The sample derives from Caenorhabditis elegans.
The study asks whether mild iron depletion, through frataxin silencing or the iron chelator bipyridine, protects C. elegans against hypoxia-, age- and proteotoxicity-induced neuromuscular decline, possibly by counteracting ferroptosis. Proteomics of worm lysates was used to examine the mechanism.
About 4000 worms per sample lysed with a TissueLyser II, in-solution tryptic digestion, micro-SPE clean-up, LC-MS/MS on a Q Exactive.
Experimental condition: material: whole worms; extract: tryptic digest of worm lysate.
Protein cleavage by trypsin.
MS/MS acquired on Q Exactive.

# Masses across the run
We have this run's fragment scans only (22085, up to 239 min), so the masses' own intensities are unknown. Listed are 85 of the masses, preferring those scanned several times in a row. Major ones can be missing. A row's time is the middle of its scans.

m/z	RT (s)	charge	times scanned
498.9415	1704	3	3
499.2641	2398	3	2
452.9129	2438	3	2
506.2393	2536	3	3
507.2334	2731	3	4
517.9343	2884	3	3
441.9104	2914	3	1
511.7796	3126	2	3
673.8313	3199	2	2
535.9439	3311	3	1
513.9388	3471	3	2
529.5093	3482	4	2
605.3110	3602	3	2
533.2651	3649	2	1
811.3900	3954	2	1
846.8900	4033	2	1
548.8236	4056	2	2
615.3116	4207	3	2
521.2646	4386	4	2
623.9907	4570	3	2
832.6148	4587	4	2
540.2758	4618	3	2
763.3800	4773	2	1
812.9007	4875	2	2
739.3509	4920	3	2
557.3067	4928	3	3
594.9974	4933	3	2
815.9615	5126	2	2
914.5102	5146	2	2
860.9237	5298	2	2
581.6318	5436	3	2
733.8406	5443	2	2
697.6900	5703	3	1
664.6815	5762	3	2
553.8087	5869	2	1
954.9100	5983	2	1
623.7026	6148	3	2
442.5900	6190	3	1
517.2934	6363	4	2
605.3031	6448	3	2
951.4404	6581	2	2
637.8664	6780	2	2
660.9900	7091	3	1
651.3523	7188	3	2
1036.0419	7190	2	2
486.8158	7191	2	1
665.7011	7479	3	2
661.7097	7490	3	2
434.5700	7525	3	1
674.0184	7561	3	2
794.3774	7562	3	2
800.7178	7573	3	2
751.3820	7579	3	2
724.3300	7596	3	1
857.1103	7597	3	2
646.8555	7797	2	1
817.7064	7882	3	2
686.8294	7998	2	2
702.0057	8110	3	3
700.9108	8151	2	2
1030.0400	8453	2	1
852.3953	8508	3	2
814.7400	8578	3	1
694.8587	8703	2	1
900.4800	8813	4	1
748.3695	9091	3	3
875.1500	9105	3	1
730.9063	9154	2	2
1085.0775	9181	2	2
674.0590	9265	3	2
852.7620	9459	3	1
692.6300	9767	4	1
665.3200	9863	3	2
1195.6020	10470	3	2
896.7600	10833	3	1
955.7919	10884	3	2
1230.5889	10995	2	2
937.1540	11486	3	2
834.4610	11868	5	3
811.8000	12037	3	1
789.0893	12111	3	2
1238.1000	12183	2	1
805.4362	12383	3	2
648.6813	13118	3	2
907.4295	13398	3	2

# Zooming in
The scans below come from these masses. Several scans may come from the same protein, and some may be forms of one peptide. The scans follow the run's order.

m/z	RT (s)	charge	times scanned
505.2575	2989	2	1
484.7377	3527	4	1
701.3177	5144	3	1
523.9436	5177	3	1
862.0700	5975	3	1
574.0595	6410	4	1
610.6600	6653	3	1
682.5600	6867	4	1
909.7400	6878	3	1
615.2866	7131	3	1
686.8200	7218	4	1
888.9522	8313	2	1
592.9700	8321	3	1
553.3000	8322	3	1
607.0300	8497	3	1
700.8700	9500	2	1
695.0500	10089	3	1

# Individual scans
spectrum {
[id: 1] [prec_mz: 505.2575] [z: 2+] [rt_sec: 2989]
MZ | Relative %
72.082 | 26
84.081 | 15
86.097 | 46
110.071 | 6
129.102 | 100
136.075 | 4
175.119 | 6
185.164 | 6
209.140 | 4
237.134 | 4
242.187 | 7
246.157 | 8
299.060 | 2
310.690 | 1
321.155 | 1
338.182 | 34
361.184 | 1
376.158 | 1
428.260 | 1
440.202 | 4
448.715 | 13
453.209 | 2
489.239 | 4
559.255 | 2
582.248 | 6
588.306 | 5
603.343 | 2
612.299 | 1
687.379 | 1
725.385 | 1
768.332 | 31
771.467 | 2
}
Sequence: IKWEDYR
Probability: 99%
Source protein: Reticulocalbin-3 (calu-1, G5EBH7)
Matched peaks: 84.08 (Imm-K-NH3), 86.10 (Imm-L/I), 136.08 (Imm-Y), 175.12 (y1), 242.19 (b2), 321.16 (y2-NH3), 338.18 (y2), 376.16 (y5-NH3²⁺), 428.26 (b3), 440.20 (y6-NH3²⁺), 448.72 (y6²⁺), 453.21 (y3), 582.25 (y4), 768.33 (y5)

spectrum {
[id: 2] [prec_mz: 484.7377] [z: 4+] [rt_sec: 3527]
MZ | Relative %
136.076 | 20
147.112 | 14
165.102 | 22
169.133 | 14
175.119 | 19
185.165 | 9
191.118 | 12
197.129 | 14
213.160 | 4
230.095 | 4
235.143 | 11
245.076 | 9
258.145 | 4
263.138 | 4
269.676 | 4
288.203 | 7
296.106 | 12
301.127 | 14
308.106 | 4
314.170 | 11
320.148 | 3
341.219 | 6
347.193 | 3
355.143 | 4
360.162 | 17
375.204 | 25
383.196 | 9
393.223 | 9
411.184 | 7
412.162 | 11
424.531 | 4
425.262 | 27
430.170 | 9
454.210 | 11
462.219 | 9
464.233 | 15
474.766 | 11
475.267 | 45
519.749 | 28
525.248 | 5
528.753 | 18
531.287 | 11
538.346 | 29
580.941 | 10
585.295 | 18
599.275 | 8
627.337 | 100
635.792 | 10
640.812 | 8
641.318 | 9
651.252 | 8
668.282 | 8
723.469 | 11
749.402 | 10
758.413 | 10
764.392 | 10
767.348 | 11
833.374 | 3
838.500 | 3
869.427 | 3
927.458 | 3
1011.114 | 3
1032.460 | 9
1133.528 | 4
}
Sequence: VPPC(+57.02)ANQLEYHPHFAR
Probability: 99%
Source protein: NADP-dependent oxidoreductase domain-containing protein (CELE_F53F1.2, P91997)
Matched peaks: 136.08 (Imm-Y), 169.13 (a2), 175.12 (y1), 197.13 (b2), 314.17 (y5²⁺), 355.14 (int. PPC(+57.02)), 393.22 (y3), 412.16 (int. EYH-H2O), 430.17 (int. EYH), 454.21 (b4), 464.23 (y7²⁺), 519.75 (y8-H2O²⁺), 525.25 (b5), 528.75 (y8²⁺), 585.30 (y9²⁺), 627.34 (y5), 640.81 (y10-NH3²⁺), 641.32 (y10-NH3²⁺+i), 668.28 (int. PPC(+57.02)ANQ), 764.39 (y6), 767.35 (b7), 927.46 (y7)

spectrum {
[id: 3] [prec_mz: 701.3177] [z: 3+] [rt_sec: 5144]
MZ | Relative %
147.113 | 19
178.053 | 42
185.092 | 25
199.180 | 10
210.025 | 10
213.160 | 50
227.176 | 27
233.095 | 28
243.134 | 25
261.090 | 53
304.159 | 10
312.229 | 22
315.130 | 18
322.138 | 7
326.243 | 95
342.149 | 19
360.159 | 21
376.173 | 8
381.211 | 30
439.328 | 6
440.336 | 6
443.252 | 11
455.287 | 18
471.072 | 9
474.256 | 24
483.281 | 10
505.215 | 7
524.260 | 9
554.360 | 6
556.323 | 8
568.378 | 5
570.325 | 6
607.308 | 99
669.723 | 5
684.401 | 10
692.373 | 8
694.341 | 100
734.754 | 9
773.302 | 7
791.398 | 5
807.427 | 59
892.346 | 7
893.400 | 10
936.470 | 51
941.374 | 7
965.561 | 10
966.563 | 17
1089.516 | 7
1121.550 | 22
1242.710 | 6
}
Sequence: EMVYGSADGAGQELSPEYAK
Probability: 90%
Source protein: Reticulocalbin-3 (calu-1, G5EBH7)
Matched peaks: 147.11 (y1), 185.09 (int. SP), 233.10 (a2), 243.13 (int. EL), 261.09 (b2), 304.16 (y5²⁺), 315.13 (int. GQE), 342.15 (b3-H2O), 360.16 (b3), 381.21 (y3), 505.22 (b4-H2O), 524.26 (y9-NH3²⁺), 607.31 (y5), 694.34 (y6), 807.43 (y7), 892.35 (b9-H2O), 936.47 (y8), 1121.55 (y10)

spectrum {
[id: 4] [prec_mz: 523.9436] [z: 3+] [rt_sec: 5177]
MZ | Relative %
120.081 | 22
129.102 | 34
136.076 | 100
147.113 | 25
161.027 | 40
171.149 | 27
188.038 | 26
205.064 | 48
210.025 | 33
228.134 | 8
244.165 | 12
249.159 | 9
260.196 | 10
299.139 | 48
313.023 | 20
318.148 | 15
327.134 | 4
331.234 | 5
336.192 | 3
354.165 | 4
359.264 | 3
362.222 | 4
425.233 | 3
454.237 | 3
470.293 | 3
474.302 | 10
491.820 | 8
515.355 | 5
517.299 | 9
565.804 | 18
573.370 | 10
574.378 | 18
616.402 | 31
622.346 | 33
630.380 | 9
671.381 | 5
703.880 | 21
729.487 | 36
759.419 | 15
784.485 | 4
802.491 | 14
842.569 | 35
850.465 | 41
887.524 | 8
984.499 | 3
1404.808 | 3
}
Sequence: YYLNEKELGEALK
Probability: 99%
Source protein: NADP-dependent oxidoreductase domain-containing protein (CELE_F53F1.2, P91997)
Matched peaks: 129.10 (y1-H2O), 136.08 (Imm-Y), 147.11 (y1), 260.20 (y2), 299.14 (a2), 327.13 (b2), 331.23 (y3), 517.30 (y5), 565.80 (y10²⁺), 622.35 (y11²⁺), 630.38 (y6), 703.88 (y12²⁺), 759.42 (y7), 887.52 (y8)

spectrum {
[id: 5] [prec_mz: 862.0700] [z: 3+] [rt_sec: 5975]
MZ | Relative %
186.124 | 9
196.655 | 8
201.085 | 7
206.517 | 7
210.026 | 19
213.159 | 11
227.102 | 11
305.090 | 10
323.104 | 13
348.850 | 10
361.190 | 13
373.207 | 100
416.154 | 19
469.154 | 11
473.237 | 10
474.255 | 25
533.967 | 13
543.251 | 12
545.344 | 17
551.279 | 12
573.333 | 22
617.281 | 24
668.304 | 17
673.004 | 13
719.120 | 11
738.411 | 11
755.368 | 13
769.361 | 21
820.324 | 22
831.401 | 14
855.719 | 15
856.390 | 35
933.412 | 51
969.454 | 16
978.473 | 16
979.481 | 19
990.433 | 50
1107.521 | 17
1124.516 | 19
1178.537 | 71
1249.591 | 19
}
Sequence: YDHEQFLGKDTAAEFDELTPEK selected as M+1
Probability: 99%
Source protein: Reticulocalbin-3 (calu-1, G5EBH7)
Matched peaks: 186.12 (int. GK), 201.09 (int. AE), 227.10 (int. PE), 373.21 (y3), 416.15 (b3), 474.26 (y4), 617.28 (b10²⁺), 820.32 (b6), 831.40 (y7), 855.72 (prec-H2O³⁺), 933.41 (b7), 978.47 (y8), 979.48 (y8+i), 990.43 (b8), 1107.52 (y9), 1178.54 (y10), 1249.59 (y11)

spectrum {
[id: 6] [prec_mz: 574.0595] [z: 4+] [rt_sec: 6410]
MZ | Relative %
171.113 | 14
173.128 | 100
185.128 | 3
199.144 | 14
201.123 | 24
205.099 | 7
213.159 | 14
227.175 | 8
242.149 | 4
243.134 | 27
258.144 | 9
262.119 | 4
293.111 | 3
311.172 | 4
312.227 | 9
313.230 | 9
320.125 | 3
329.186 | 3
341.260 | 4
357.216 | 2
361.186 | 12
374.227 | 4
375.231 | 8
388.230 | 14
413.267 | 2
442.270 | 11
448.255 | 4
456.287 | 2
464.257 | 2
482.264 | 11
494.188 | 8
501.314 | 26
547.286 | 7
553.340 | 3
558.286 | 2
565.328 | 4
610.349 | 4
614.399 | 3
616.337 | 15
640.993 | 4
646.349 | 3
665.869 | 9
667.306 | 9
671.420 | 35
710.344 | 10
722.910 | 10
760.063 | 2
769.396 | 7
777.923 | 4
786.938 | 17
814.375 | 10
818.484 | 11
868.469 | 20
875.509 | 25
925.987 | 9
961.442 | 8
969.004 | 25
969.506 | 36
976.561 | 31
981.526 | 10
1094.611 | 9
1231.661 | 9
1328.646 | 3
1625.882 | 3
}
Sequence: SIGVSNYEIVHLEELKTYAK
Probability: 99%
Source protein: NADP-dependent oxidoreductase domain-containing protein (CELE_F53F1.2, P91997)
Matched peaks: 173.13 (a2), 201.12 (b2), 258.14 (b3), 357.22 (b4), 464.26 (y4-H2O), 482.26 (y4), 494.19 (int. SNYE), 558.29 (b6), 610.35 (y5), 616.34 (y10²⁺), 646.35 (y16³⁺), 665.87 (y11²⁺), 777.92 (y13-H2O²⁺), 786.94 (y13²⁺), 868.47 (y14²⁺), 969.00 (y16²⁺), 969.51 (y16²⁺+i), 981.53 (y8), 1094.61 (y9), 1231.66 (y10)
Likely interfering peptide: AVTGFGIIGVGR (2+, m/z 573.84): 171.11 (b2), 388.23 (y4), 501.31 (y5), 614.40 (y6), 671.42 (y7), 818.48 (y8), 875.51 (y9), 976.56 (y10)

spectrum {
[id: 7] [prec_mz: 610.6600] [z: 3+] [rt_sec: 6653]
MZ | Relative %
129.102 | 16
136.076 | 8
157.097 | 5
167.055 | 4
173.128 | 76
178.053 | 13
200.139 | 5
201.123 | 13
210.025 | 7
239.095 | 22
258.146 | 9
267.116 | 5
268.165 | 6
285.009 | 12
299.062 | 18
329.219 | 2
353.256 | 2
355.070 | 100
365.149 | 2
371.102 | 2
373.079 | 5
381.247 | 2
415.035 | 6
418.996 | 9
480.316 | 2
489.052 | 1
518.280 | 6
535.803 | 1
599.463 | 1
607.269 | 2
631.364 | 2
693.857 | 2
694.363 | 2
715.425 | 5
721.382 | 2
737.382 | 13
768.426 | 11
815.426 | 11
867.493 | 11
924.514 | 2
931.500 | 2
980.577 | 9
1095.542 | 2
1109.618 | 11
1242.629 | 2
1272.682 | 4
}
Against scan 6, this peptide measures about 463.25 Da lighter. The peaks in common include scan 6's b2 and b3. Moved by the same mass, divided by the ion's charge: that scan's y8 to 518.28 (y4 here), y9 to 631.36 (y5 here), y10 to 768.43 (y6 here), y16²⁺ to 737.38 (y12²⁺ here).
Sequence: SIGVSNYEIVHLEELK
Probability: 99%
Source protein: NADP-dependent oxidoreductase domain-containing protein (CELE_F53F1.2, P91997)
Matched peaks: 129.10 (y1-H2O), 136.08 (Imm-Y), 157.10 (int. GV), 173.13 (a2), 201.12 (b2), 258.15 (b3), 518.28 (y4), 631.36 (y5), 737.38 (y12²⁺), 768.43 (y6), 815.43 (y14²⁺), 867.49 (y7), 980.58 (y8), 1109.62 (y9), 1272.68 (y10)

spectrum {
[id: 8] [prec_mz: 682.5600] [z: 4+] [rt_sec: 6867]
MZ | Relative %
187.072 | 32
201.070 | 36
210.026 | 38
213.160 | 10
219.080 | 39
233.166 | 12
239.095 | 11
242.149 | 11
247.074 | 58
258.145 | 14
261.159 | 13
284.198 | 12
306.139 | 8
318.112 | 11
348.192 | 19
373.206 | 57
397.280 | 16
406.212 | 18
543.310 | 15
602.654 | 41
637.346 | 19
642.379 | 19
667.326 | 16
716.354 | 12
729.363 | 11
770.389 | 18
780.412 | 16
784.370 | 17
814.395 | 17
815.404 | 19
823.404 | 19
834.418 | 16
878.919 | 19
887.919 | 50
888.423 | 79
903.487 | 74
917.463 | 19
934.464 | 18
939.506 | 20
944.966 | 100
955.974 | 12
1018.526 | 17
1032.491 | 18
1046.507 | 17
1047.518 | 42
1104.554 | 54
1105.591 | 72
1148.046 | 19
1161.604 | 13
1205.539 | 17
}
Sequence: MDADSDGFIEENELKDHINFMQK selected as M+1
Probability: 98%
Source protein: Reticulocalbin-3 (calu-1, G5EBH7)
Matched peaks: 219.08 (a2), 247.07 (b2), 258.15 (y2-NH3), 318.11 (b3), 406.21 (y3), 637.35 (y10²⁺), 667.33 (y5), 780.41 (y6), 814.40 (y13-H2O²⁺), 823.40 (y13²⁺), 878.92 (y14-H2O²⁺), 887.92 (y14²⁺), 888.42 (y14²⁺+i), 917.46 (y7), 1032.49 (y8), 1046.51 (y17²⁺)

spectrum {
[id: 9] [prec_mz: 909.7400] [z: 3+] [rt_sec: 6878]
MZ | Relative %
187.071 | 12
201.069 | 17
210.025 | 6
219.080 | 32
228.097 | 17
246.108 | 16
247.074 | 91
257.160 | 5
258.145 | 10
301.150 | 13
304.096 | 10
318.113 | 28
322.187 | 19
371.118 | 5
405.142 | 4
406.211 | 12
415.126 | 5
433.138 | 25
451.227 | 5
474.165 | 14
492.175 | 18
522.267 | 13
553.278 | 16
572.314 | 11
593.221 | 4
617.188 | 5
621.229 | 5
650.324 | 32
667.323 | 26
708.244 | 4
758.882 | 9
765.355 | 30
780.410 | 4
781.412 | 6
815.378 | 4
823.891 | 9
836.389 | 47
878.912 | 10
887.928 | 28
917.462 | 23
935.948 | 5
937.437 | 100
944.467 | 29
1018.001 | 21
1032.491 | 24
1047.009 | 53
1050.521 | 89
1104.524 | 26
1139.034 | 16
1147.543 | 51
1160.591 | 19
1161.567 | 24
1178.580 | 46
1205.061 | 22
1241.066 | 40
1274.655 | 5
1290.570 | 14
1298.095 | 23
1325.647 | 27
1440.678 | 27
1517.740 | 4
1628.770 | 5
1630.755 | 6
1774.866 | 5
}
Sequence: MDADSDGFIEENELKDHINFMQK selected as M+1
Probability: 99%
Source protein: Reticulocalbin-3 (calu-1, G5EBH7)
Matched peaks: 187.07 (int. DA), 219.08 (a2), 247.07 (b2), 257.16 (y2-H2O), 258.15 (y2-NH3), 318.11 (b3), 405.14 (a4), 406.21 (y3), 415.13 (b4-H2O), 433.14 (b4), 553.28 (y4), 617.19 (b6-H2O), 667.32 (y5), 758.88 (y12²⁺), 780.41 (y6), 781.41 (y6+i), 878.91 (y14-H2O²⁺), 887.93 (y14²⁺), 917.46 (y7), 935.95 (y15-NH3²⁺), 944.47 (y15²⁺), 1018.00 (y16²⁺), 1032.49 (y8), 1139.03 (y19-NH3²⁺), 1147.54 (y19²⁺), 1160.59 (y9), 1205.06 (y20²⁺), 1290.57 (b22²⁺), 1298.10 (y22²⁺), 1628.77 (y13-NH3), 1774.87 (y14)

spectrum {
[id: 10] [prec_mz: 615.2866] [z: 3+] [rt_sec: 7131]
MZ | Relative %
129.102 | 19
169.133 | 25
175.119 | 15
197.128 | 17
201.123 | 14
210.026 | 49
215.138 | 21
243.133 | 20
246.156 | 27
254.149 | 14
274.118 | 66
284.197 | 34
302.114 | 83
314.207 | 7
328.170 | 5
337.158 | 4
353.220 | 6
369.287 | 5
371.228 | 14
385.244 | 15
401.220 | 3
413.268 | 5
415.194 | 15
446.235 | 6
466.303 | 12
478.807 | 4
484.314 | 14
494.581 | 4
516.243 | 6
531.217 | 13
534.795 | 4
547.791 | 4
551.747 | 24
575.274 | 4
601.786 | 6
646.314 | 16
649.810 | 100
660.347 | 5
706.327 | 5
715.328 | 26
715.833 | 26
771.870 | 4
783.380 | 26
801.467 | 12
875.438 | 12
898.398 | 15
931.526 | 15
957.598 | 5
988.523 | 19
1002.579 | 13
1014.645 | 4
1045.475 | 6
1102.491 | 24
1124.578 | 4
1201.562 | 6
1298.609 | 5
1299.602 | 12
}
Sequence: DWIMPVGFDHAEAEAR
Probability: 99%
Source protein: Reticulocalbin-3 (calu-1, G5EBH7)
Matched peaks: 169.13 (int. PV-CO), 175.12 (y1), 197.13 (int. PV), 246.16 (y2), 254.15 (int. PVG), 274.12 (a2), 302.11 (b2), 328.17 (int. MPV), 401.22 (int. PVGF), 415.19 (b3), 446.24 (y4), 516.24 (int. PVGFD), 551.75 (y10²⁺), 575.27 (y5), 646.31 (y6), 649.81 (y12²⁺), 706.33 (y13-H2O²⁺), 715.33 (y13²⁺), 715.83 (y13²⁺+i), 771.87 (y14²⁺), 783.38 (y7), 898.40 (y8), 1045.48 (y9), 1102.49 (y10), 1201.56 (y11), 1298.61 (y12)

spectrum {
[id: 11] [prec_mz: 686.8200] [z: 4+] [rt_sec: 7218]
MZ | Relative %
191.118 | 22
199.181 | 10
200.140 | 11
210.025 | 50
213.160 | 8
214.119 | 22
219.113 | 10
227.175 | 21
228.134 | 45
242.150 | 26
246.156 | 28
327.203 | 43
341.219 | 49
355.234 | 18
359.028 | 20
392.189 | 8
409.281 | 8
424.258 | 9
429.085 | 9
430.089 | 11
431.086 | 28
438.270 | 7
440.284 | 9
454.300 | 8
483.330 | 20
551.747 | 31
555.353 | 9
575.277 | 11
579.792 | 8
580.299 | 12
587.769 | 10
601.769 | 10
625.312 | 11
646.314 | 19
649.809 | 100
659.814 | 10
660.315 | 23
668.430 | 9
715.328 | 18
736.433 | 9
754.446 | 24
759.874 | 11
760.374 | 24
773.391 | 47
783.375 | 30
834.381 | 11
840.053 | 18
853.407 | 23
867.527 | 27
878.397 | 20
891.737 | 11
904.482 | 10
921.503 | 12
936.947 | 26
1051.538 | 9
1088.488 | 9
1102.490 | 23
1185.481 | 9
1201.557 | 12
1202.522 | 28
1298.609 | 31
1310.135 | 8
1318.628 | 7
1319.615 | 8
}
Relative to scan 10, this peptide measures about 900.41 Da heavier. The peaks in common include scan 10's y6, y7, y10, y10²⁺, y11, y12, y12²⁺ and y13²⁺. Moved by the same mass: that scan's b2 to 1202.52 (b9 here).
Sequence: LNQEEMRDWIMPVGFDHAEAEAR
Probability: 90%
Source protein: Reticulocalbin-3 (calu-1, G5EBH7)
Matched peaks: 200.14 (a2), 228.13 (b2), 246.16 (y2), 392.19 (y7²⁺), 551.75 (y10²⁺), 575.28 (y5), 601.77 (b9²⁺), 646.31 (y6), 649.81 (y12²⁺), 715.33 (y13²⁺), 783.38 (y7), 1102.49 (y10), 1201.56 (y11), 1202.52 (b9), 1298.61 (y12)

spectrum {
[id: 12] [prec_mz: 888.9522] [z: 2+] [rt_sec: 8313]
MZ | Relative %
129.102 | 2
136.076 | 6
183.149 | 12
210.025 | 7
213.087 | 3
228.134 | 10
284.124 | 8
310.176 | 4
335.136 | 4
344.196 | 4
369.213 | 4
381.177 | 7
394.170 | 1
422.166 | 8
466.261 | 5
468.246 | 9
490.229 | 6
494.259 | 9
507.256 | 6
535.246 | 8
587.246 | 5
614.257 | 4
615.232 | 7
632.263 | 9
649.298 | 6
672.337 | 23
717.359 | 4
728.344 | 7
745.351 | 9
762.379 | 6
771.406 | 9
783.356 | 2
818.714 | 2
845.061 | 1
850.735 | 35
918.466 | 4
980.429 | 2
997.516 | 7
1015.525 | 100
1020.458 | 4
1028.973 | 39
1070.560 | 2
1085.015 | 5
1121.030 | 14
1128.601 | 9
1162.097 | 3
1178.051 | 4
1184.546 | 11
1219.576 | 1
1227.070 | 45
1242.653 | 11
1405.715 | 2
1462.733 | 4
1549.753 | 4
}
Sequence: LNSGYNIPFVGFGTYK
Probability: 99%
Source protein: NADP-dependent oxidoreductase domain-containing protein (CELE_F53F1.2, P91997)
Matched peaks: 129.10 (y1-H2O), 136.08 (Imm-Y), 228.13 (b2), 310.18 (y2), 335.14 (int. GYN), 344.20 (int. PFV), 422.17 (int. NSGY), 468.25 (y4), 507.26 (a5), 535.25 (b5), 632.26 (b6-NH3), 649.30 (b6), 672.34 (y6), 745.35 (b7-NH3), 762.38 (b7), 771.41 (y7), 918.47 (y8), 997.52 (y9-H2O), 1015.53 (y9), 1128.60 (y10), 1242.65 (y11), 1405.72 (y12), 1462.73 (y13), 1549.75 (y14)

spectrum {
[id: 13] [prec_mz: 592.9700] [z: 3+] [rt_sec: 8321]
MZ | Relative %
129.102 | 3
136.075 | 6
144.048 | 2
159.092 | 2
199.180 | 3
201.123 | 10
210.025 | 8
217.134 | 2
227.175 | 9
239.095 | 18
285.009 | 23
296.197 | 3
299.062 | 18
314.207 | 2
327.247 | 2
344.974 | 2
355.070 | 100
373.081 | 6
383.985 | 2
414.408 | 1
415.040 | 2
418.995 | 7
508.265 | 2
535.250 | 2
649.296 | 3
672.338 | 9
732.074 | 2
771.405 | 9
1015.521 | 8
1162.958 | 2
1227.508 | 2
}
The same neutral mass as scan 12, at another charge and at about the same time. Shared peaks include that scan's b5, b6, y6, y7 and y9.
Sequence: LNSGYNIPFVGFGTYK
Probability: 90%
Source protein: NADP-dependent oxidoreductase domain-containing protein (CELE_F53F1.2, P91997)
Matched peaks: 129.10 (y1-H2O), 136.08 (Imm-Y), 508.27 (y9²⁺), 535.25 (b5), 649.30 (b6), 672.34 (y6), 771.41 (y7), 1015.52 (y9)

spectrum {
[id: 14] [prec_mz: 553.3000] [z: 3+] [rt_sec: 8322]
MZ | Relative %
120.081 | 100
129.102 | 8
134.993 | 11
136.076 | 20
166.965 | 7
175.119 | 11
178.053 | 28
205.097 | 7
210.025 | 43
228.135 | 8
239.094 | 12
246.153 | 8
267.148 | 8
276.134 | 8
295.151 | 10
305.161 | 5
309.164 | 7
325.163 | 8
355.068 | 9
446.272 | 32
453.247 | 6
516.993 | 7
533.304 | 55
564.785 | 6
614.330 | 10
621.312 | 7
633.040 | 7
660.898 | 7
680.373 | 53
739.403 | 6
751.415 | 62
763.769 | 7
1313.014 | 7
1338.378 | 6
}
Sequence: EKNIFFQAFSSLAR
Probability: 90%
Source protein: NADP-dependent oxidoreductase domain-containing protein (CELE_F53F1.2, P91997)
Matched peaks: 120.08 (Imm-F), 175.12 (y1), 228.14 (int. NI), 246.15 (y2), 276.13 (int. FQ), 446.27 (y4), 533.30 (y5), 614.33 (b5-H2O), 680.37 (y6), 751.42 (y7)

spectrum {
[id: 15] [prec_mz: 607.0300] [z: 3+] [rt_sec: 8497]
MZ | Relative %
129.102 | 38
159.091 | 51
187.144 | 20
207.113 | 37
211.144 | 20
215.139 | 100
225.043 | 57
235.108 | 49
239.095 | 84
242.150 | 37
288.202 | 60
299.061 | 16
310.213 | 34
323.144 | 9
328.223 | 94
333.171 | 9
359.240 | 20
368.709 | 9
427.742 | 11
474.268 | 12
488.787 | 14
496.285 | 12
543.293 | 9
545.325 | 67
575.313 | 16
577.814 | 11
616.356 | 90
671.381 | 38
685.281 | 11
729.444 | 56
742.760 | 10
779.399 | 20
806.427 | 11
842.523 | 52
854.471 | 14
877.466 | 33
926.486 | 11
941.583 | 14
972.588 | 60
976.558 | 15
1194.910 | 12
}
Sequence: KHNTSVPLVLLAWALR selected as M+1
Probability: 90%
Source protein: NADP-dependent oxidoreductase domain-containing protein (CELE_F53F1.2, P91997)
Matched peaks: 159.09 (Imm-W), 288.20 (y2), 310.21 (int. VPL), 359.24 (y3), 488.79 (b9²⁺), 545.33 (y4), 616.36 (y5), 729.44 (y6), 842.52 (y7), 941.58 (y8), 976.56 (b9)

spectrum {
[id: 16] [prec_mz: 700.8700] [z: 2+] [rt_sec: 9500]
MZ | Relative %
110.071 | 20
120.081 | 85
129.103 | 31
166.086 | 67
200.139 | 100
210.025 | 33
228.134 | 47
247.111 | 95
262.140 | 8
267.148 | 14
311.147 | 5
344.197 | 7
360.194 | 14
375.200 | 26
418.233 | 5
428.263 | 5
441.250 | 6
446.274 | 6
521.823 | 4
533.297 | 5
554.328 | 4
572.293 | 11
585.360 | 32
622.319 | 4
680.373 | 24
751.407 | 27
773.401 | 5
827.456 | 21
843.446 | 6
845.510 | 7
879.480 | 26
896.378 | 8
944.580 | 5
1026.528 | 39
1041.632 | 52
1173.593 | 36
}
Relative to scan 14, the neutral mass is about 257.15 Da lighter. Shared peaks include that scan's y4, y5, y6 and y7.
Sequence: NIFFQAFSSLAR
Probability: 99%
Source protein: NADP-dependent oxidoreductase domain-containing protein (CELE_F53F1.2, P91997)
Matched peaks: 120.08 (Imm-F), 200.14 (a2), 228.13 (b2), 375.20 (b3), 428.26 (y4-H2O), 446.27 (y4), 533.30 (y5), 680.37 (y6), 751.41 (y7), 879.48 (y8), 1026.53 (y9), 1173.59 (y10)
Likely interfering peptide: VM(+15.99)LPVFLPLVEK (2+, m/z 700.91): 247.11 (b2), 360.19 (b3), 585.36 (y5), 845.51 (y7), 944.58 (y8), 1041.63 (y9)

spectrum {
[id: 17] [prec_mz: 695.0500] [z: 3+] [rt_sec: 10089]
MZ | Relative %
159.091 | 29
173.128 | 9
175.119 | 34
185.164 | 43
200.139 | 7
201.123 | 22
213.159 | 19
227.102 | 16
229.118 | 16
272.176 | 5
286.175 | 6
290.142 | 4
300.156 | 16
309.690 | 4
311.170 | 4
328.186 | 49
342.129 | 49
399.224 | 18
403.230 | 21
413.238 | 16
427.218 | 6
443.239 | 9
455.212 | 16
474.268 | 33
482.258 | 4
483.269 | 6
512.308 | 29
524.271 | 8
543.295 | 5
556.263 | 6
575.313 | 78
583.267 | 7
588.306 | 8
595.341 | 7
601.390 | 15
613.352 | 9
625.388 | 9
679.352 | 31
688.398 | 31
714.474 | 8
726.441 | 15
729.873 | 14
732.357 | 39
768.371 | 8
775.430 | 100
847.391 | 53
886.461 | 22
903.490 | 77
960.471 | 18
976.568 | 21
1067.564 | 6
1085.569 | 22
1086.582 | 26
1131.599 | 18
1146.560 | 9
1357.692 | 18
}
Sequence: VIDIALTPEDIQSLTALDR
Probability: 99%
Source protein: NADP-dependent oxidoreductase domain-containing protein (CELE_F53F1.2, P91997)
Matched peaks: 173.13 (int. SL-CO), 175.12 (y1), 185.16 (a2), 201.12 (int. SL), 213.16 (b2), 227.10 (int. PE), 229.12 (int. ID), 286.18 (int. ALT), 290.14 (y2), 300.16 (int. DIA), 328.19 (b3), 342.13 (int. PED), 403.23 (y3), 413.24 (int. IDIA), 443.24 (y8-H2O²⁺), 455.21 (int. PEDI), 474.27 (y4), 512.31 (b5), 575.31 (y5), 583.27 (int. PEDIQ), 625.39 (b6), 679.35 (y12²⁺), 688.40 (y6), 726.44 (b7), 729.87 (y13²⁺), 775.43 (y7), 886.46 (y8-NH3), 903.49 (y8), 1067.56 (b10), 1131.60 (y10), 1357.69 (y12)

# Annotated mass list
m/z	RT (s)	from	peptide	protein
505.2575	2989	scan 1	IKWEDYR	calu-1
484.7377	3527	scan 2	VPPC(+57.02)ANQLEYHPHFAR	NADP-dependent oxidoreductase domain-containing protein (P91997)
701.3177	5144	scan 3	EMVYGSADGAGQELSPEYAK	calu-1
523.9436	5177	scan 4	YYLNEKELGEALK	NADP-dependent oxidoreductase domain-containing protein (P91997)
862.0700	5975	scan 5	YDHEQFLGKDTAAEFDELTPEK selected as M+1	calu-1
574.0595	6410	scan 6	SIGVSNYEIVHLEELKTYAK	NADP-dependent oxidoreductase domain-containing protein (P91997)
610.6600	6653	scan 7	SIGVSNYEIVHLEELK	NADP-dependent oxidoreductase domain-containing protein (P91997)
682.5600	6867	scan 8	MDADSDGFIEENELKDHINFMQK selected as M+1	calu-1
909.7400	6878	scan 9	MDADSDGFIEENELKDHINFMQK selected as M+1	calu-1
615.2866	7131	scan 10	DWIMPVGFDHAEAEAR	calu-1
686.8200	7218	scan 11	LNQEEMRDWIMPVGFDHAEAEAR	calu-1
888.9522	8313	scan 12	LNSGYNIPFVGFGTYK	NADP-dependent oxidoreductase domain-containing protein (P91997)
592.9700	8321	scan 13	LNSGYNIPFVGFGTYK	NADP-dependent oxidoreductase domain-containing protein (P91997)
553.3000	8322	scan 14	EKNIFFQAFSSLAR	NADP-dependent oxidoreductase domain-containing protein (P91997)
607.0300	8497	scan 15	KHNTSVPLVLLAWALR selected as M+1	NADP-dependent oxidoreductase domain-containing protein (P91997)
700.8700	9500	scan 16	NIFFQAFSSLAR	NADP-dependent oxidoreductase domain-containing protein (P91997)
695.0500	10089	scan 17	VIDIALTPEDIQSLTALDR	NADP-dependent oxidoreductase domain-containing protein (P91997)

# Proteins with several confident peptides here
- Scans 1, 3, 5, 8, 9, 10 and 11: 6 peptides of Reticulocalbin-3 (calu-1, G5EBH7). These scans cover residues 39-60, 72-94, 118-144 and 246-268 of its 314 residues.
- Scans 2, 4, 6, 7, 12, 13, 14, 15, 16 and 17: 9 peptides of NADP-dependent oxidoreductase domain-containing protein (CELE_F53F1.2, P91997). These scans cover residues 15-30, 56-68, 156-191, 200-213, 230-245 and 266-284 of its 297 residues.